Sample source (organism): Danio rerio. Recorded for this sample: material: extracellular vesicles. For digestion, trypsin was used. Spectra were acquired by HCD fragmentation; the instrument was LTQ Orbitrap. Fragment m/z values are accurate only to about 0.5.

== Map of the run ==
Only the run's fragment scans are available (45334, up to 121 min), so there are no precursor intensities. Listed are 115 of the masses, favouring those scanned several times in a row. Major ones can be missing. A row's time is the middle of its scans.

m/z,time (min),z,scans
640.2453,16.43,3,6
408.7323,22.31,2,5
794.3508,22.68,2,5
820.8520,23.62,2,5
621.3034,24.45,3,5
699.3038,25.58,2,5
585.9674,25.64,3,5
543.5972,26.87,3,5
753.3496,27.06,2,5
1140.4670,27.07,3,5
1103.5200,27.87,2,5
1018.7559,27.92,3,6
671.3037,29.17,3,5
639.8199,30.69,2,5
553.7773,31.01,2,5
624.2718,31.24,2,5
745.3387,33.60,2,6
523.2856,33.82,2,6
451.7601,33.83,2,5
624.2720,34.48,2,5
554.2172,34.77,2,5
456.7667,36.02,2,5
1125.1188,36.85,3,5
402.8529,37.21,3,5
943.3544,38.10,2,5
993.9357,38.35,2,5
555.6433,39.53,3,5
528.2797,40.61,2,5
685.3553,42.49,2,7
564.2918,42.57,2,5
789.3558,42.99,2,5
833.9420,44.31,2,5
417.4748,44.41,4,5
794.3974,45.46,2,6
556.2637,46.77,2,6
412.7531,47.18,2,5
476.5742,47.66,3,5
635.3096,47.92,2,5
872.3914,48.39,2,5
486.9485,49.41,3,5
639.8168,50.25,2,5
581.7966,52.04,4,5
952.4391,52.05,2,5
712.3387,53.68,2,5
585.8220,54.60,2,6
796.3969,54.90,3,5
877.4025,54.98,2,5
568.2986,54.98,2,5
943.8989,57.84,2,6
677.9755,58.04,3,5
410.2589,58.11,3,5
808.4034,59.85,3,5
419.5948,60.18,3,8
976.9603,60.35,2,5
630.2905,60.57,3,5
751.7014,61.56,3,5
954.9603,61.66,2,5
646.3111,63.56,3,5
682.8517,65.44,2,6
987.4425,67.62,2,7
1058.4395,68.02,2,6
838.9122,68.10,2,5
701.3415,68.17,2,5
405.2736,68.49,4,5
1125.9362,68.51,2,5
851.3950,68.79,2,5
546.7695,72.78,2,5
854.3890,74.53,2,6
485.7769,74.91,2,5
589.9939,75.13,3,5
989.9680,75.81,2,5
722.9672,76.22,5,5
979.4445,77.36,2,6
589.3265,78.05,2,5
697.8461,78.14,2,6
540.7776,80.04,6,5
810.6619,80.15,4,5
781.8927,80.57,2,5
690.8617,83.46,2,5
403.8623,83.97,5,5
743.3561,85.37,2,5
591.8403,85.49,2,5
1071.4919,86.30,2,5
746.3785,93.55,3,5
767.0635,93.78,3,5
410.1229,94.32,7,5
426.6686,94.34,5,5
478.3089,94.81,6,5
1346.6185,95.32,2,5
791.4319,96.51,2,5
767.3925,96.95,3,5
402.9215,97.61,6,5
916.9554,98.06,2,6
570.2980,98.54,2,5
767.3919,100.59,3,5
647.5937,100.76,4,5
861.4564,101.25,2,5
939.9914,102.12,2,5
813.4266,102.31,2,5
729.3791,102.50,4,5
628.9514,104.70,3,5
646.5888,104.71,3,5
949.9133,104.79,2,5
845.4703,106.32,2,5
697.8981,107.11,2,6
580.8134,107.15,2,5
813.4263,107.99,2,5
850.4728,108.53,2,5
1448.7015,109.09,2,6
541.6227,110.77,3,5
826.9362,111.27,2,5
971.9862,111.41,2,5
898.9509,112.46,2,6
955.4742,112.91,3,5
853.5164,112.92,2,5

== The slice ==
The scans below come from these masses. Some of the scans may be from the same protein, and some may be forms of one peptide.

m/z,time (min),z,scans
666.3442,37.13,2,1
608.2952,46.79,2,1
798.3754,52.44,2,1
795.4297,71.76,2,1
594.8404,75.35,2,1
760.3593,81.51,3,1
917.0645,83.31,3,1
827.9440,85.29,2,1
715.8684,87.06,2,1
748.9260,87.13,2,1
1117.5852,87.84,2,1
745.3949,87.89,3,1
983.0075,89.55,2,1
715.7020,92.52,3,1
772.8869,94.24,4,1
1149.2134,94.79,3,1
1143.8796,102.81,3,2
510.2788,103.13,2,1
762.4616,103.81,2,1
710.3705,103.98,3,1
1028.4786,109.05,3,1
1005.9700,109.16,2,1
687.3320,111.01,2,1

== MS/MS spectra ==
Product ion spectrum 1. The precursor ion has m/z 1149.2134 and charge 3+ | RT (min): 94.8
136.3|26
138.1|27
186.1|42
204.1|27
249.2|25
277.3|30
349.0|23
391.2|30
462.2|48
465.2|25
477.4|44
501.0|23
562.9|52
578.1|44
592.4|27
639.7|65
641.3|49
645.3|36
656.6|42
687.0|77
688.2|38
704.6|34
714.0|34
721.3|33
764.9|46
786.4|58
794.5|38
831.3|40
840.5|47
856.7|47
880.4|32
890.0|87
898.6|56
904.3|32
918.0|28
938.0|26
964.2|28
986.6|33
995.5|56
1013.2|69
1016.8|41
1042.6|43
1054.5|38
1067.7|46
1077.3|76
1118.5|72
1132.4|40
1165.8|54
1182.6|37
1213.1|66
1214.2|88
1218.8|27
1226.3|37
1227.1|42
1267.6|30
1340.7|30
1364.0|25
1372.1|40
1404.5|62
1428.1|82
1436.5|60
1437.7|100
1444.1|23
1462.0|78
Suggested sequence: YINAIEGM[Oxidation]NPNEEEHETYLDINPTTGVPIR
Posterior probability: 0.90
From: Lysosome membrane protein 2a (scarb2a, Q8JGR8)
Peak identities: {"1436.5": "y25++", "462.2": "b4", "840.5": "y8", "1067.7": "y10", "1042.6": "y18++", "1372.1": "y24++", "1132.4": "b19++", "1182.6": "y11", "704.6": "b6", "391.2": "b3", "277.3": "b2", "249.2": "a2", "1444.1": "b25-H2O++"}

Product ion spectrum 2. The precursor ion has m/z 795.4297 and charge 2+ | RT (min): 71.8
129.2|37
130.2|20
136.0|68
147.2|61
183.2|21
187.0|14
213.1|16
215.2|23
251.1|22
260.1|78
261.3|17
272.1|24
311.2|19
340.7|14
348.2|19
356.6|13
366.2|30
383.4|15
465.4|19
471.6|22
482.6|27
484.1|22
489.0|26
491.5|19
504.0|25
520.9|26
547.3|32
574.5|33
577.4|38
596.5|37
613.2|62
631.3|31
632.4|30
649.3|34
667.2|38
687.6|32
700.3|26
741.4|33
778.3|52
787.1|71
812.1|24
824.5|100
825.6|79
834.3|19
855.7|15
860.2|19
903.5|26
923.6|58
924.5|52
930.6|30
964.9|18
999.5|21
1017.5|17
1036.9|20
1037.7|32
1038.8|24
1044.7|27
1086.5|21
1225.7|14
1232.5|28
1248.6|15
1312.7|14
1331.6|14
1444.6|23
Suggested sequence: YSDSTLVHINTVIK
Posterior probability: 0.99
From: Reticulon (rtn4a, Q4G5V9)
Peak identities: {"824.5": "y7", "260.1": "y2", "613.2": "y11++", "147.2": "y1", "923.6": "y8", "667.2": "b6", "129.2": "y1-H2O", "649.3": "b6-H2O", "574.5": "y5", "687.6": "y6", "366.2": "b3", "903.5": "b8", "251.1": "b2", "1036.9": "y9", "348.2": "b3-H2O", "1312.7": "b12-H2O"}

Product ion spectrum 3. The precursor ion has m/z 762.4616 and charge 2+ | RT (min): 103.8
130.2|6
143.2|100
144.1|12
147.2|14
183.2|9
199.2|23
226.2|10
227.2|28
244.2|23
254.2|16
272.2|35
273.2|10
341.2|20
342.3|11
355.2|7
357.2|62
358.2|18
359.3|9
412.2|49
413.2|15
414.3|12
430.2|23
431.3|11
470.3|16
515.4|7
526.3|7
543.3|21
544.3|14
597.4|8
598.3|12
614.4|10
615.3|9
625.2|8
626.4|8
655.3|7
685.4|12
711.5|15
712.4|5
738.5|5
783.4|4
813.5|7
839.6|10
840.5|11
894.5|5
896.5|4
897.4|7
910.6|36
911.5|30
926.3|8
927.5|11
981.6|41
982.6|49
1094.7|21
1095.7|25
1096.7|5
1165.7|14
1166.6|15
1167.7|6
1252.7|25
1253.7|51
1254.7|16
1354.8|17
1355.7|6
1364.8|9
Suggested sequence: TGLAVLELQNKLPK
Posterior probability: 0.90
From: Protein strawberry notch homolog 1 (sbno1, A0A8M1NXK4)
Peak identities: {"357.2": "y3", "272.2": "b3", "227.2": "y2-NH3", "1252.7": "y11", "244.2": "y2 or a3", "358.2": "y3 iso1", "254.2": "b3-H2O", "147.2": "y1", "840.5": "y7", "226.2": "y2-H2O", "897.4": "a9", "130.2": "y1-NH3"}

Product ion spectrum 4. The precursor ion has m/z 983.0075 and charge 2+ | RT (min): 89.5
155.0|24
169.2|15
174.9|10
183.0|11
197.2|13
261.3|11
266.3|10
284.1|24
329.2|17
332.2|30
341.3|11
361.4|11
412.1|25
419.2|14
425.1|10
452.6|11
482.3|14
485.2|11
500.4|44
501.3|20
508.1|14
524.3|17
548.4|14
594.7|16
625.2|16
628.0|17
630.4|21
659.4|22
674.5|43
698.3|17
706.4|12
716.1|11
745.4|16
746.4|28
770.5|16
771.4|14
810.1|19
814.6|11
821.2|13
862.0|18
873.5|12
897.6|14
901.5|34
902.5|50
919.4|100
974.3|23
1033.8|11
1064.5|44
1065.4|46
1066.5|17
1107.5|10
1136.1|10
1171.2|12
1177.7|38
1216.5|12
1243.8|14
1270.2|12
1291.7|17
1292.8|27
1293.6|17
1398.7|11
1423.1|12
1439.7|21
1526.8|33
Suggested sequence: ATAPVSFNLYGVASSPAANK
Posterior probability: 0.99
From: BRO1 domain-containing protein BROX (brox, A3KQV2)
Peak identities: {"500.4": "y5", "1064.5": "y11", "674.5": "y7 or b7", "1177.7": "y12", "901.5": "y10 or b9", "332.2": "y3", "155.0": "b2-H2O", "501.3": "y5 iso1", "1291.7": "y13 or b13", "770.5": "b8-H2O", "745.4": "y8", "482.3": "y5-H2O", "873.5": "a9", "261.3": "y2", "341.3": "b4"}

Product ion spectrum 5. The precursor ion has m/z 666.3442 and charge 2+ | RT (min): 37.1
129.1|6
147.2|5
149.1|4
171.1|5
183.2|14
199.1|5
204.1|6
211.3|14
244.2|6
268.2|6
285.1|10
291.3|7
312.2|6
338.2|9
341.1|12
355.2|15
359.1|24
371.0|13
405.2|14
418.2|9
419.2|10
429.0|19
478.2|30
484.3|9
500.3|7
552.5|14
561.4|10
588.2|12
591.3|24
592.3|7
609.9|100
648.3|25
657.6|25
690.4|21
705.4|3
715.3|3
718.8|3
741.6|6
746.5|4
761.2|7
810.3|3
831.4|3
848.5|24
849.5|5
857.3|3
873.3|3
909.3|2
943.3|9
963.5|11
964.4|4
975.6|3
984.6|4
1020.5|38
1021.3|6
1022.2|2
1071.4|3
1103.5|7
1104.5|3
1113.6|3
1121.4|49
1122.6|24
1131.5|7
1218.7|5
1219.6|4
Suggested sequence: LPTGDSAVSVNSGK
Posterior probability: 0.99
From: Uncharacterized protein si:ch211-106k21.5 isoform X1 (si:ch211-106k21.5, A0A8M1Q782)
Peak identities: {"609.9": "y13++", "1121.4": "y12", "1020.5": "y11", "657.6": "precursor-H2O++", "1122.6": "y12 iso1", "591.3": "y6", "848.5": "y9", "690.4": "y7", "183.2": "a2", "211.3": "b2", "405.2": "y4", "963.5": "y10", "561.4": "y12++", "484.3": "b5", "1103.5": "y12-H2O", "592.3": "y6 iso1", "312.2": "b3", "129.1": "y1-H2O", "1021.3": "y11 iso1", "204.1": "y2", "849.5": "y9 iso1", "147.2": "y1", "1218.7": "y13", "1219.6": "y13 iso1", "964.4": "y10 iso1", "831.4": "y9-NH3", "810.3": "b9-H2O"}

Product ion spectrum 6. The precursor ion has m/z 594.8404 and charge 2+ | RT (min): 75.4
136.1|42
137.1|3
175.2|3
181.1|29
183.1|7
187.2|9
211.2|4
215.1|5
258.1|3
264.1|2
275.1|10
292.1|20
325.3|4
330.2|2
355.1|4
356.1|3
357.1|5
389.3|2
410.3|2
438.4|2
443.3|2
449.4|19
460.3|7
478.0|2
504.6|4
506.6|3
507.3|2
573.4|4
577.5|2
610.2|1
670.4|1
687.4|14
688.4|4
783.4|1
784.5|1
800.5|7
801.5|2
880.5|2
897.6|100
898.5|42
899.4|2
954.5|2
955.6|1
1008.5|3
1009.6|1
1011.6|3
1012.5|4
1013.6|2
Suggested sequence: YQPLNIATIR
Posterior probability: 0.99
From: Inactive all-trans-retinol 13,14-reductase (retsatl, B0S6C5)
Peak identities: {"897.6": "y8", "898.5": "y8 iso1", "292.1": "b2", "449.4": "y8++", "687.4": "y6", "275.1": "b2-NH3", "460.3": "y4", "573.4": "y5", "688.4": "y6 iso1", "1008.5": "y9-NH3", "175.2": "y1", "264.1": "a2", "880.5": "y8-NH3", "443.3": "y4-NH3", "1009.6": "y9-NH3 iso1"}

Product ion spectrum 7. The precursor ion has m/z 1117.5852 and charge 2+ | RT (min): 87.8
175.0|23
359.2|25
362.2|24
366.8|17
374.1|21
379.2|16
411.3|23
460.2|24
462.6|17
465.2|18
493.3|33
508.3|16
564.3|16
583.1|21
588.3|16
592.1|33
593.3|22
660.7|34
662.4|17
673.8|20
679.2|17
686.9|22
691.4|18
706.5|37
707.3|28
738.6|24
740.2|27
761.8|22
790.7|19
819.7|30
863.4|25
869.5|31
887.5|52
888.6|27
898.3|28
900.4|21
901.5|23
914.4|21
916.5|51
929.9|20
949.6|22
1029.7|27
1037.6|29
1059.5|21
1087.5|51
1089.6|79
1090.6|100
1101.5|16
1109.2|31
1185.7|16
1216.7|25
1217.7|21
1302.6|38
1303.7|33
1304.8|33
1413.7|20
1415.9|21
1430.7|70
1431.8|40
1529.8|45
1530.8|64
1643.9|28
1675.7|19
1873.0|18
Suggested sequence: VIDTYIVQSQAEAQEVTIAR
Posterior probability: 0.99
From: BRO1 domain-containing protein BROX (brox, A3KQV2)
Peak identities: {"1430.7": "y13", "887.5": "y8", "1087.5": "y10", "1529.8": "y14", "1431.8": "y13 iso1", "1302.6": "y12", "592.1": "b5", "1303.7": "y12 iso1", "869.5": "y8-H2O", "888.6": "y8 iso1", "359.2": "y3", "460.2": "y4", "411.3": "b4-H2O", "175.0": "y1", "914.4": "b8-H2O", "1413.7": "y13-NH3", "1675.7": "b15", "564.3": "a5"}

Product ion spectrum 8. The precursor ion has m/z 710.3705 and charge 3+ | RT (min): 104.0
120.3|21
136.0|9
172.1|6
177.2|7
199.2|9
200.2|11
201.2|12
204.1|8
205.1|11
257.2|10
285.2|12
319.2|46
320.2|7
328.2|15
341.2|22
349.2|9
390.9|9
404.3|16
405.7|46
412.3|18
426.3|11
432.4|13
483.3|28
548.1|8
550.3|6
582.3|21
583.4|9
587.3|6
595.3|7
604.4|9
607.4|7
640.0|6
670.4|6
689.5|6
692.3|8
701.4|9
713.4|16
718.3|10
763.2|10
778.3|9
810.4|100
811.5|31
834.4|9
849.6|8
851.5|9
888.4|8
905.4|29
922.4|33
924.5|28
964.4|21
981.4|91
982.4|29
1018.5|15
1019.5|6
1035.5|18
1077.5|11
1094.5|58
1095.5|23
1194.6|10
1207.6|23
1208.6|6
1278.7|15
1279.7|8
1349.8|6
Suggested sequence: FGNLYNAAAILGNPMVAAHGK
Posterior probability: 0.99
From: Embryonic 1 beta-globin (hbbe1.3, O93548)
Peak identities: {"810.4": "y8", "981.4": "y10", "1094.5": "y11", "405.7": "y8++", "319.2": "b3", "922.4": "b9", "811.5": "y8 iso1", "905.4": "b9-NH3", "982.4": "y10 iso1", "483.3": "y5", "924.5": "y9", "1095.5": "y11 iso1", "1207.6": "y12", "341.2": "y3", "582.3": "y6", "964.4": "y10-NH3", "1035.5": "b10", "412.3": "y4", "713.4": "y7", "1018.5": "b10-NH3", "328.2": "y10+++", "1278.7": "y13", "1077.5": "y11-NH3", "205.1": "b2", "763.2": "b7-NH3", "834.4": "b8-NH3", "136.0": "Imm-Y", "604.4": "y12++ or y18+++", "851.5": "b8", "583.4": "y6 iso1", "849.6": "y17++", "692.3": "b6-NH3", "548.1": "y11++", "1279.7": "y13 iso1", "204.1": "y2", "177.2": "a2", "595.3": "b5", "640.0": "y13++", "1019.5": "b10-NH3 iso1", "1349.8": "y14", "1208.6": "y12 iso1"}

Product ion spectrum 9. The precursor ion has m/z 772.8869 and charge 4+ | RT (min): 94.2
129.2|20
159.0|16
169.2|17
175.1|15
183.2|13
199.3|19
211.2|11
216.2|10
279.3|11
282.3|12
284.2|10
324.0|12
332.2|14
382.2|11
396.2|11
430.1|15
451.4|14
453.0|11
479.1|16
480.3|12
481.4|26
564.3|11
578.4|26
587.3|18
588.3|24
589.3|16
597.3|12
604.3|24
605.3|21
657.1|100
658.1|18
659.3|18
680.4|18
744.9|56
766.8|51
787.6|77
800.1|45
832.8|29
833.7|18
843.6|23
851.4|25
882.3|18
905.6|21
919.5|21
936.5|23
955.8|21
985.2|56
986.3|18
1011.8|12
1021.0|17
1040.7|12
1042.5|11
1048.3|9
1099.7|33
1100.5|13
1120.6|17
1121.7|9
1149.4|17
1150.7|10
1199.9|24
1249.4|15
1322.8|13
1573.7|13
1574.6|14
Suggested sequence: IPAYFVTVNDPAVKPGEDVDGHYWVSGR
Posterior probability: 0.99
From: Valine--tRNA ligase (vars1, F1Q740)
Peak identities: {"657.1": "y18+++", "787.6": "y14++", "985.2": "y18++", "766.8": "y21+++", "800.1": "y22+++", "1099.7": "y20++", "481.4": "y8++", "851.4": "y15++", "1199.9": "y22++", "588.3": "y10++", "604.3": "y5", "936.5": "y17++ or y25+++", "882.3": "y24+++", "587.3": "y5-NH3", "1120.6": "b10", "1149.4": "y21++", "159.0": "Imm-W", "1249.4": "y23++", "175.1": "y1", "1574.6": "y14 iso1", "1322.8": "y24++", "1573.7": "y14", "183.2": "a2", "282.3": "b3", "564.3": "a5", "211.2": "b2", "1042.5": "y19++", "1121.7": "b10 iso1"}

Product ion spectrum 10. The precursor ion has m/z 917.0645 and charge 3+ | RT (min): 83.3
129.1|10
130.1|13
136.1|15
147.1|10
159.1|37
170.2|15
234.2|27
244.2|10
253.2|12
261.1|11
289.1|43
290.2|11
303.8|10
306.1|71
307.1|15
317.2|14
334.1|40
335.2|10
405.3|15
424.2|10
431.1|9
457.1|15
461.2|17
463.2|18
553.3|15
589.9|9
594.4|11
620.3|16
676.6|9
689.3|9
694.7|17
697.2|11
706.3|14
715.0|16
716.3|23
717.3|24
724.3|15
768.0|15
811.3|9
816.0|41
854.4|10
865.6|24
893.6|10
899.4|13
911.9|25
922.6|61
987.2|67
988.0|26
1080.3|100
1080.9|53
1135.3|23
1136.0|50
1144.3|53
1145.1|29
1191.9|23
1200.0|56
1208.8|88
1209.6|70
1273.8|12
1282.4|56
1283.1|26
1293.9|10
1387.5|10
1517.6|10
Suggested sequence: WFEQWENVNEAERGEEYENYK
Posterior probability: 0.99
From: Inactive all-trans-retinol 13,14-reductase (retsatl, B0S6C5)
Peak identities: {"1080.3": "y17++", "1208.8": "y19++", "306.1": "a2", "987.2": "y16++", "922.6": "y15++", "1282.4": "y20++", "1144.3": "y18++", "816.0": "y13++", "334.1": "b2", "159.1": "Imm-W", "717.3": "b11++", "865.6": "y14++", "716.3": "y5", "463.2": "b3", "694.7": "y11++", "553.3": "y4", "136.1": "Imm-Y", "130.1": "y1-NH3", "594.4": "y9++", "129.1": "y1-H2O", "1387.5": "y11", "147.1": "y1", "424.2": "y3"}

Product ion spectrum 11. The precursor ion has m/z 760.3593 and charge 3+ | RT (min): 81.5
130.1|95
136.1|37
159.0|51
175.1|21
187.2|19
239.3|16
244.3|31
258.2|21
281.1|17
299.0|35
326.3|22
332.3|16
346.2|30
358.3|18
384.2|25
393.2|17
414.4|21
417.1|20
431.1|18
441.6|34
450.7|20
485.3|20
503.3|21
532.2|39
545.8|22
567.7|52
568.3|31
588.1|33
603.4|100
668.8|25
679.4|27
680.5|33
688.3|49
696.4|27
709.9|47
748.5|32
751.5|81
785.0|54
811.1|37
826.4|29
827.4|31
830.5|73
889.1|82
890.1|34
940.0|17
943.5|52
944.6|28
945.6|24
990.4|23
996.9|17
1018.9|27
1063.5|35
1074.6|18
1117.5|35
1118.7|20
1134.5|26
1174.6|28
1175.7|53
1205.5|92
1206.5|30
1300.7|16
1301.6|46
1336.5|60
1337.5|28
Suggested sequence: [Acetyl]-ADRDESSPYAAMLAAQDVAQK
Posterior probability: 0.25
From: Small ribosomal subunit protein uS11 (rps14, Q6PBW3), if the peptide is right
Peak identities: {"603.4": "b11++", "1205.5": "b11", "830.5": "y8", "1336.5": "b12", "567.7": "b10++", "943.5": "y9", "688.3": "y6", "532.2": "b9++", "136.1": "Imm-Y", "1063.5": "b9", "1206.5": "b11 iso1", "346.2": "y3", "826.4": "y16++", "944.6": "y9 iso1", "1337.5": "b12 iso1", "1134.5": "b10", "668.8": "b12++", "258.2": "y2-NH3", "450.7": "b8++", "1074.6": "y10"}

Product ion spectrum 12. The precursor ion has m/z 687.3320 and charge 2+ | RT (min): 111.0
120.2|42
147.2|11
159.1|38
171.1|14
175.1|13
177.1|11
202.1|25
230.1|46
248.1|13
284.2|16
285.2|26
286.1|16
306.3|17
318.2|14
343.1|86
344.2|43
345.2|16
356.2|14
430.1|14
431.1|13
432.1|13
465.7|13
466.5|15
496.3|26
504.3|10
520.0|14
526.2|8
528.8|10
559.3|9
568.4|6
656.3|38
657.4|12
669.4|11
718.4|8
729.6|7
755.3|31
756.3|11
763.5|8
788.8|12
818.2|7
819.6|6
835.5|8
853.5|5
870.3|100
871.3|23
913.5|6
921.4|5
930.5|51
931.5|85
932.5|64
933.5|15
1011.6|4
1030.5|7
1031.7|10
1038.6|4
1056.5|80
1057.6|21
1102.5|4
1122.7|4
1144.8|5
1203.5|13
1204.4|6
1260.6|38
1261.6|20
Suggested sequence: LGFWDVC[Carbamidomethyl]FTTK
Posterior probability: 0.99
From: Sperm acrosome-associated 4-like (spaca4l, A0A2R8RYF0)
Peak identities: {"870.3": "y7", "1056.5": "y8", "120.2": "Imm-F", "159.1": "Imm-W", "656.3": "y5", "1260.6": "y10", "755.3": "y6", "496.3": "y4", "871.3": "y7 iso1", "1057.6": "y8 iso1", "1261.6": "y10 iso1", "171.1": "b2", "318.2": "b3", "1203.5": "y9", "248.1": "y2", "657.4": "y5 iso1", "147.2": "y1", "756.3": "y6 iso1", "504.3": "b4", "528.8": "y8++", "718.4": "b6", "1204.4": "y9 iso1", "1038.6": "y8-H2O"}

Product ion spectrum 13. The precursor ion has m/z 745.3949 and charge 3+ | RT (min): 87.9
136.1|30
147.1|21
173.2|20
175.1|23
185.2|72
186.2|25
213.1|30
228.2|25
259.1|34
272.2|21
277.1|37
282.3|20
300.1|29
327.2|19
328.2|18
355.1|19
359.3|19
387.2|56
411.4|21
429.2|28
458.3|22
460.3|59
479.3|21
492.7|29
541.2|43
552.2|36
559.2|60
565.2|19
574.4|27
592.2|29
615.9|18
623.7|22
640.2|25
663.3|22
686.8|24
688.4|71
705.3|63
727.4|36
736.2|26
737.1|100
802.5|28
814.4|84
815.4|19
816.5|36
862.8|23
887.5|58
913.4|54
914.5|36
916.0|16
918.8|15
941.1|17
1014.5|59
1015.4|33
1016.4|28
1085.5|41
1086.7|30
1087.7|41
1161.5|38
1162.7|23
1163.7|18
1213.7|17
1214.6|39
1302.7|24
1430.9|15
Same neutral mass as scan 7, in a different charge state and at about the same time. Shared peaks include scan 7's b5, y1, y3, y4, y8, y10, y12 and y13.
Suggested sequence: VIDTYIVQSQAEAQEVTIAR
Posterior probability: 0.99
From: BRO1 domain-containing protein BROX (brox, A3KQV2)
Peak identities: {"185.2": "a2", "688.4": "y6", "705.3": "b6", "559.2": "y5", "460.3": "y4", "887.5": "y8", "1087.7": "y10", "816.5": "y7", "213.1": "b2", "136.1": "Imm-Y", "592.2": "b5", "429.2": "b4", "574.4": "b10++", "228.2": "y2-H2O", "1302.7": "y12", "175.1": "y1", "359.3": "y3", "1430.9": "y13"}

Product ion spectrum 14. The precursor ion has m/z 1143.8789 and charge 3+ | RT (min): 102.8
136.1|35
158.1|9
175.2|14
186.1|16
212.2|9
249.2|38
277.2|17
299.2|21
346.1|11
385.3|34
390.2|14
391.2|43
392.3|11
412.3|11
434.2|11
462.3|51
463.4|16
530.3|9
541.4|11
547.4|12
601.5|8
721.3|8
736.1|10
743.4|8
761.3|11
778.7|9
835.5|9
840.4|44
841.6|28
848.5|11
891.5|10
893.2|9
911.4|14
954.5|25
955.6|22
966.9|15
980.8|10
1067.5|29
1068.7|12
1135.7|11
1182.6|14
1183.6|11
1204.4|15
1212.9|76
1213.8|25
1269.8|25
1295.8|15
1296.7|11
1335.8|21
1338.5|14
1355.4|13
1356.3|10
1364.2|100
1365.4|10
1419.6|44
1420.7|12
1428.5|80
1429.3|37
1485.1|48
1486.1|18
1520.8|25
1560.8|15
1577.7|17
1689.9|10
Compared with scan 1, the neutral mass is about 16.00 Da lighter. Recurring here: scan 1's b2, b3, b4, y8, y10 and y11. Shifted by that mass, divided by the ion's charge: that scan's y25++ to 1428.5.
Suggested sequence: YINAIEGMNPNEEEHETYLDINPTTGVPIR
Posterior probability: 0.99
From: Lysosome membrane protein 2a (scarb2a, Q8JGR8)
Peak identities: {"1428.5": "y25++", "1212.9": "y21++", "462.3": "b4", "1485.1": "y26++", "1419.6": "y25-H2O++ or y25-NH3++", "840.4": "y8", "391.2": "b3", "249.2": "a2", "136.1": "Imm-Y", "385.3": "y3", "1067.5": "y10", "841.6": "y8 iso1", "954.5": "y9", "1269.8": "y22++", "1577.7": "y28++", "277.2": "b2", "463.4": "b4 iso1", "1295.8": "y12 or b22++", "175.2": "y1", "1182.6": "y11", "1068.7": "y10 iso1", "761.3": "b7", "1183.6": "y11 iso1", "434.2": "a4", "392.3": "b3 iso1", "541.4": "y5", "158.1": "y1-NH3", "743.4": "y7"}

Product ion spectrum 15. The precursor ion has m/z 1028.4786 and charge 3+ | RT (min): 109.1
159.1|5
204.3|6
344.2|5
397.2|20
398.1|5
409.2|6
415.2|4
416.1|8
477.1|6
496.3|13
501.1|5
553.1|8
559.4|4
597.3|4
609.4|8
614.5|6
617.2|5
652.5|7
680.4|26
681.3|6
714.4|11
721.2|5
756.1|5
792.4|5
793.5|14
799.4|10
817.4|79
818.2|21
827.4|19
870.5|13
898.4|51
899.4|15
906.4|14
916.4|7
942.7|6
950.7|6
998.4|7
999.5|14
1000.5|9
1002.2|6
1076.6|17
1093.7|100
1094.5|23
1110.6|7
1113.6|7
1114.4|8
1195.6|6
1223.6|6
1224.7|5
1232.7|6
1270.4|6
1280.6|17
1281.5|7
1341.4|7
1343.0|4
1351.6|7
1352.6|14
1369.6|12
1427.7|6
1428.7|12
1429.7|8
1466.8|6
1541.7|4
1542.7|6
Suggested sequence: FAPPSDVLAPPDENPANAGFC[Carbamidomethyl]VPAGDC[Carbamidomethyl]LGK
Posterior probability: 0.90
From: Lysosome membrane protein 2a (scarb2a, Q8JGR8)
Peak identities: {"1093.7": "y21++", "817.4": "y8", "898.4": "b9", "818.2": "y8 iso1", "827.4": "b8", "1076.6": "y10", "1280.6": "y12", "899.4": "b9 iso1", "870.5": "a9", "714.4": "b7", "799.4": "y8-H2O or a8", "916.4": "y9", "1281.5": "y12 iso1", "1351.6": "y13", "409.2": "y8++", "477.1": "y4", "1223.6": "y11", "1224.7": "y11 iso1", "597.3": "b6-H2O"}

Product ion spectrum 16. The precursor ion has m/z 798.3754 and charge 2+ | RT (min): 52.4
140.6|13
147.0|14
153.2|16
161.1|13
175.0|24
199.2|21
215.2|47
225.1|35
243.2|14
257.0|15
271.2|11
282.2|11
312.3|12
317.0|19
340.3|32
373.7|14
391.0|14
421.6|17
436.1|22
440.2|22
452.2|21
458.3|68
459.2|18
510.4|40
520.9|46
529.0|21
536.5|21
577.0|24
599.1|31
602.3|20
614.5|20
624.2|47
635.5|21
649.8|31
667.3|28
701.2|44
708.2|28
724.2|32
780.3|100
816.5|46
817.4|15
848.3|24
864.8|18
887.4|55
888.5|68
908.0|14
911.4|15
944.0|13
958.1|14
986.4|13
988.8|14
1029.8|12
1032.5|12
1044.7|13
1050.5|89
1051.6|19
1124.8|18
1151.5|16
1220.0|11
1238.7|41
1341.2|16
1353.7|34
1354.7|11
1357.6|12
Suggested sequence: ELDSTYADQDPTLK
Posterior probability: 0.99
From: Small subunit processome component 20 homolog isoform X1 (utp20, A0AA54FQ89)
Peak identities: {"780.3": "b7", "1050.5": "y9", "458.3": "y4", "887.4": "y8", "215.2": "a2", "816.5": "y7", "701.2": "y6", "1238.7": "y11", "225.1": "b2-H2O", "1353.7": "y12", "340.3": "b3-H2O", "440.2": "y4-H2O", "1051.6": "y9 iso1", "459.2": "y4 iso1", "1151.5": "y10", "817.4": "y7 iso1", "243.2": "b2 or y2-NH3", "147.0": "y1", "1032.5": "y9-H2O", "1354.7": "y12 iso1"}

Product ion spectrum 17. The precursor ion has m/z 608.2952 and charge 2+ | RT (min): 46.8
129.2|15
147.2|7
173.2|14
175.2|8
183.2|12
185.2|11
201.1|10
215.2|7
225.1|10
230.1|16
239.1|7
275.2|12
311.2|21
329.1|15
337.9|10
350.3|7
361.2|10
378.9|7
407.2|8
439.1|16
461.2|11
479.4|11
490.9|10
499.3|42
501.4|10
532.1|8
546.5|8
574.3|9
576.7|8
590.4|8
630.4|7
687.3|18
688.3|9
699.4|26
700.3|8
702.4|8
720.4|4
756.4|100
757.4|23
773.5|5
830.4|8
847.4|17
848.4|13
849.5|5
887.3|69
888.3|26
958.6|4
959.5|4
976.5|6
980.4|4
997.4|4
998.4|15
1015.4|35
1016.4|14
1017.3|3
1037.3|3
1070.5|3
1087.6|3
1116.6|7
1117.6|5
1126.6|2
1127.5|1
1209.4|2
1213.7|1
Suggested sequence: VTQMGPYTYR
Posterior probability: 0.99
From: Lysosome membrane protein 2a (scarb2a, Q8JGR8)
Peak identities: {"756.4": "y6", "887.3": "y7", "499.3": "b5-H2O or y8-H2O++", "1015.4": "y8", "699.4": "y5", "888.3": "y7 iso1", "757.4": "y6 iso1", "311.2": "b3-H2O", "439.1": "y3", "329.1": "b3", "998.4": "y8-NH3", "173.2": "a2", "1016.4": "y8 iso1", "183.2": "b2-H2O", "337.9": "y2", "201.1": "b2", "175.2": "y1", "700.3": "y5 iso1", "378.9": "y6++", "350.3": "y5++", "1116.6": "y9", "1117.6": "y9 iso1", "997.4": "y8-H2O"}

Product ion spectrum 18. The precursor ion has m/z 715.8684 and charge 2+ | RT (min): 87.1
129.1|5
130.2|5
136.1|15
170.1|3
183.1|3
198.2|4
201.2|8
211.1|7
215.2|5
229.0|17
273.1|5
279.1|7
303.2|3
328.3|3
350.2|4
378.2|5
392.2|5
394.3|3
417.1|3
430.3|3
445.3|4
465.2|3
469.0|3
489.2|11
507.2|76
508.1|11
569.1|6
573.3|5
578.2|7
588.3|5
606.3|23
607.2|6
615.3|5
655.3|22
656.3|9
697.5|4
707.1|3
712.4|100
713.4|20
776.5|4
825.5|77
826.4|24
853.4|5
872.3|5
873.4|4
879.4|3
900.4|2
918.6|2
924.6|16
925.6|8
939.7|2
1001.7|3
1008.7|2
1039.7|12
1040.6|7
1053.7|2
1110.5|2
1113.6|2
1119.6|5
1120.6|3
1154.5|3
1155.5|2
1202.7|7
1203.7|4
Suggested sequence: [Acetyl]-ADYDVIGPQALAR
Posterior probability: 0.85
From: Embryonic 1 beta-globin (hbbe1.3, O93548)
Peak identities: {"712.4": "y7", "825.5": "y8", "507.2": "b4", "826.4": "y8 iso1", "606.3": "b5", "655.3": "y6", "713.4": "y7 iso1", "229.0": "b2", "924.6": "y9", "136.1": "Imm-Y", "1039.7": "y10", "508.1": "b4 iso1", "489.2": "b4-H2O", "656.3": "y6 iso1", "201.2": "a2", "925.6": "y9 iso1", "578.2": "a5", "211.1": "b2-H2O", "1202.7": "y11", "1040.6": "y10 iso1", "607.2": "b5 iso1", "588.3": "b5-H2O", "392.2": "b3", "1203.7": "y11 iso1", "873.4": "b8", "430.3": "y4", "328.3": "y6++"}

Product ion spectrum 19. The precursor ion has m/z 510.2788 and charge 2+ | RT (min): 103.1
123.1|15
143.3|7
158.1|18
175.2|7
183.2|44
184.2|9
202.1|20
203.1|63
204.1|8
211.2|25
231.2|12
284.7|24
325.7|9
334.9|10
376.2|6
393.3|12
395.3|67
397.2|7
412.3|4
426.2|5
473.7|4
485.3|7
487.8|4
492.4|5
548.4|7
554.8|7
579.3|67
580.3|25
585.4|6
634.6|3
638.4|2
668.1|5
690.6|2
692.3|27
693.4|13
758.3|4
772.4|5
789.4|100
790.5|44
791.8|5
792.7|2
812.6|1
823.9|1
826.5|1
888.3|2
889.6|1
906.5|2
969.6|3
Suggested sequence: MVPLWFAR
Posterior probability: 0.99
From: Inactive all-trans-retinol 13,14-reductase (retsatl, B0S6C5)
Peak identities: {"789.4": "y6", "395.3": "y6++", "579.3": "y4", "203.1": "a2", "790.5": "y6 iso1", "692.3": "y5", "580.3": "y4 iso1", "158.1": "y1-NH3", "693.4": "y5 iso1", "393.3": "y3", "231.2": "b2", "175.2": "y1", "376.2": "y3-NH3", "772.4": "y6-NH3", "888.3": "y7"}

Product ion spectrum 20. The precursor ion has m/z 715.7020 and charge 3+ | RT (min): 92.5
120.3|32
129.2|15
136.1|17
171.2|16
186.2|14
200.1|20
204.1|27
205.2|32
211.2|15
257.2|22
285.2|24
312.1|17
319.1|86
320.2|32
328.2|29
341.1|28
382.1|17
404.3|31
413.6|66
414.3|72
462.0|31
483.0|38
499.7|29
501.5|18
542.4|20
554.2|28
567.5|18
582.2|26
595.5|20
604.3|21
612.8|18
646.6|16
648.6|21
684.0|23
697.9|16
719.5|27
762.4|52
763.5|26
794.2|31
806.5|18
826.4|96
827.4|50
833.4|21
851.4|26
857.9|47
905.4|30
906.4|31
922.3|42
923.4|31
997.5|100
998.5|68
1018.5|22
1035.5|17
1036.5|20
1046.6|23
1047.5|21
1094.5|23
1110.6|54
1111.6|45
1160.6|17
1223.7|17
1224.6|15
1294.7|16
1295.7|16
Compared with scan 8, this peptide measures about 15.99 Da heavier. The peaks in common include scan 8's b2, b3, b8, b10, y2, y3, y5 and y6. Shifted by that mass: scan 8's y8 to 826.4, y10 to 997.5, y11 to 1110.6, y12 to 1223.7, y13 to 1294.7.
Suggested sequence: FGNLYNAAAILGNPM[Oxidation]VAAHGK
Posterior probability: 0.99
From: Embryonic 1 beta-globin (hbbe1.3, O93548)
Peak identities: {"997.5": "y10", "826.4": "y8", "319.1": "b3", "998.5": "y10 iso1", "1110.6": "y11", "827.4": "y8 iso1", "857.9": "y17++", "1111.6": "y11 iso1", "922.3": "b9 or y9-H2O", "483.0": "y5", "120.3": "Imm-F", "205.2": "b2", "499.7": "y10++", "341.1": "y3", "204.1": "y2", "582.2": "y6", "851.4": "b8", "833.4": "b8-H2O", "612.8": "y12++", "1035.5": "b10", "1223.7": "y12", "136.1": "Imm-Y", "171.2": "y3++", "1294.7": "y13", "1224.6": "y12 iso1", "129.2": "y1-H2O"}

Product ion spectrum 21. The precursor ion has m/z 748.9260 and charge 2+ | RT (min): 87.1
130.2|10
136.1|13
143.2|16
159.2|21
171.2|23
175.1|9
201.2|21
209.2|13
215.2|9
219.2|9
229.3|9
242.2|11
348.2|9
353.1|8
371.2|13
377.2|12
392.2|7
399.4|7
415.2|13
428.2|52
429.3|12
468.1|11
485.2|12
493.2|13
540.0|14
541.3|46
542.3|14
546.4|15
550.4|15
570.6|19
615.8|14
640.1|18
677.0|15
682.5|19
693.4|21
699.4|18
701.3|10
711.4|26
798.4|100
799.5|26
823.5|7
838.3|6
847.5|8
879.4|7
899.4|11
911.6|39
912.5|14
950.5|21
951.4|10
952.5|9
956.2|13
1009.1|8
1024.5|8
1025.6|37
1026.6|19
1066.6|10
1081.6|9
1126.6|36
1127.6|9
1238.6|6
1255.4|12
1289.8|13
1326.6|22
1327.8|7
Suggested sequence: AVAETNLSAVLPVGR
Posterior probability: 0.99
From: Small subunit processome component 20 homolog isoform X1 (utp20, A0AA54FQ89)
Peak identities: {"798.4": "y8", "428.2": "y4", "541.3": "y5", "911.6": "y9", "1025.6": "y10", "1126.6": "y11", "711.4": "y7", "799.5": "y8 iso1", "171.2": "b2", "1026.6": "y10 iso1", "699.4": "b7", "143.2": "a2", "542.3": "y5 iso1", "912.5": "y9 iso1", "371.2": "b4", "429.3": "y4 iso1", "242.2": "b3", "215.2": "y2-NH3", "175.1": "y1", "1127.6": "y11 iso1", "353.1": "b4-H2O", "1238.6": "y12-NH3"}

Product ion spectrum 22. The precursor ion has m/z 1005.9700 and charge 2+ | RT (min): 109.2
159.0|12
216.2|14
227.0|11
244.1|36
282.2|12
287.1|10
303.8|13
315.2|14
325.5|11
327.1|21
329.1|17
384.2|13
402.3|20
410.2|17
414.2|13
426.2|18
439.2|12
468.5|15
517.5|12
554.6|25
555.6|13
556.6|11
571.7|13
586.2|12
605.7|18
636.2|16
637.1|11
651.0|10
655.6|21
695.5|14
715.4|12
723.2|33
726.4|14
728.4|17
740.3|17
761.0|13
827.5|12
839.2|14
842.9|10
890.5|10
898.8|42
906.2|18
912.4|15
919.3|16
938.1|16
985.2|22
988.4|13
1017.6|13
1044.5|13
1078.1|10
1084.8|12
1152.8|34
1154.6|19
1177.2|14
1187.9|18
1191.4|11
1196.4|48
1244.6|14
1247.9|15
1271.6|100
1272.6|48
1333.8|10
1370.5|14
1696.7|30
Suggested sequence: QDAPDNVPMMYLSFPSAK
Posterior probability: 0.90
From: Inactive all-trans-retinol 13,14-reductase (retsatl, B0S6C5)
Peak identities: {"1271.6": "y11", "1272.6": "y11 iso1", "244.1": "b2", "723.2": "b7-NH3", "1696.7": "y15", "402.3": "y4", "740.3": "b7", "636.2": "y6", "912.4": "y8", "315.2": "b3", "216.2": "a2", "384.2": "a4 or y4-H2O", "227.0": "b2-NH3", "287.1": "a3 or y3-H2O"}

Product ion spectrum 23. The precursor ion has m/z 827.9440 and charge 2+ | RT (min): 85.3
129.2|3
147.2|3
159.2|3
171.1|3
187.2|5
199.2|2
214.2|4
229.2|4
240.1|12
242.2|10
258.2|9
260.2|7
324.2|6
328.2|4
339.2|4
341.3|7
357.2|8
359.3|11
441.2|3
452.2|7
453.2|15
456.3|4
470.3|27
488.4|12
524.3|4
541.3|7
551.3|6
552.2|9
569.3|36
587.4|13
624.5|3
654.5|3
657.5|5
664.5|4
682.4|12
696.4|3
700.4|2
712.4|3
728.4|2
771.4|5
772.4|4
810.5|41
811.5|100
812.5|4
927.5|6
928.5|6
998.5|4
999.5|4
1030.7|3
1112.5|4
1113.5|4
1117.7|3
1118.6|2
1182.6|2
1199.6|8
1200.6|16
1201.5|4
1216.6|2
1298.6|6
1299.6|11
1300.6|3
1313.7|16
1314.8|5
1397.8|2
Suggested sequence: ASVVVSNAGVFTTFQK
Posterior probability: 0.90
From: Inactive all-trans-retinol 13,14-reductase (retsatl, B0S6C5)
Peak identities: {"240.1": "b3-H2O", "258.2": "b3", "1199.6": "y11", "357.2": "b4", "927.5": "y8", "1298.6": "y12", "771.4": "y6", "456.3": "b5", "998.5": "y9", "1112.5": "y10", "339.2": "b4-H2O", "147.2": "y1", "159.2": "b2", "129.2": "y1-H2O", "1397.8": "y13", "700.4": "a8", "728.4": "b8", "1182.6": "y11-NH3", "1216.6": "b13-NH3"}

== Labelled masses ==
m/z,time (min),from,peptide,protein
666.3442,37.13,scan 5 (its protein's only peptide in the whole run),LPTGDSAVSVNSGK,si:ch211-106k21.5 (rests on one peptide)
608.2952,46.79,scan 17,VTQMGPYTYR,scarb2a
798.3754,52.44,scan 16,ELDSTYADQDPTLK,utp20
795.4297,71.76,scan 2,YSDSTLVHINTVIK,rtn4a
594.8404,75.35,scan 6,YQPLNIATIR,retsatl
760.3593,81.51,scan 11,[Acetyl]-ADRDESSPYAAMLAAQDVAQK (only a guess),"rps14, if the peptide is right"
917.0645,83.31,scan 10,WFEQWENVNEAERGEEYENYK,retsatl
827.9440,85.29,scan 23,ASVVVSNAGVFTTFQK,retsatl
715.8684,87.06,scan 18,[Acetyl]-ADYDVIGPQALAR,hbbe1.3
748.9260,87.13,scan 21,AVAETNLSAVLPVGR,utp20
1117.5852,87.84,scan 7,VIDTYIVQSQAEAQEVTIAR,brox
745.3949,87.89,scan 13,VIDTYIVQSQAEAQEVTIAR,brox
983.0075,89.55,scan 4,ATAPVSFNLYGVASSPAANK,brox
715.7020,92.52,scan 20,FGNLYNAAAILGNPM[Oxidation]VAAHGK,hbbe1.3
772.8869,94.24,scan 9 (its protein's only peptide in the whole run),IPAYFVTVNDPAVKPGEDVDGHYWVSGR,vars1 (rests on one peptide)
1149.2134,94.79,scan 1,YINAIEGM[Oxidation]NPNEEEHETYLDINPTTGVPIR,scarb2a
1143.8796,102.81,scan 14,YINAIEGMNPNEEEHETYLDINPTTGVPIR,scarb2a
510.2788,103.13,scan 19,MVPLWFAR,retsatl
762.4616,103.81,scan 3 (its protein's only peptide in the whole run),TGLAVLELQNKLPK,sbno1 (rests on one peptide)
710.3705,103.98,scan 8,FGNLYNAAAILGNPMVAAHGK,hbbe1.3
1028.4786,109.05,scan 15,FAPPSDVLAPPDENPANAGFC[Carbamidomethyl]VPAGDC[Carbamidomethyl]LGK,scarb2a
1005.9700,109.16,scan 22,QDAPDNVPMMYLSFPSAK,retsatl
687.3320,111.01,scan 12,LGFWDVC[Carbamidomethyl]FTTK,spaca4l

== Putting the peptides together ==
- Scans 1, 14, 15 and 17: 3 peptides of Lysosome membrane protein 2a (scarb2a, Q8JGR8). These scans cover residues 86-95, 300-329 and 357-386 of its 531 residues.
- Scans 4, 7 and 13: 2 peptides of BRO1 domain-containing protein BROX (brox, A3KQV2). These scans cover residues 12-31 and 179-198 of its 411 residues.
- Scans 6, 10, 19, 22 and 23: 5 peptides of Inactive all-trans-retinol 13,14-reductase (retsatl, B0S6C5). These scans cover residues 209-216, 341-356, 423-440, 464-484 and 536-545 of its 604 residues.
- Scans 8, 18 and 20: 2 peptides of Embryonic 1 beta-globin (hbbe1.3, O93548). These scans cover residues 19-31 and 46-66 of its 147 residues.
- Scans 16 and 21: 2 peptides of Small subunit processome component 20 homolog isoform X1 (utp20, A0AA54FQ89). These scans cover residues 1084-1098 and 2686-2699 of its 2794 residues.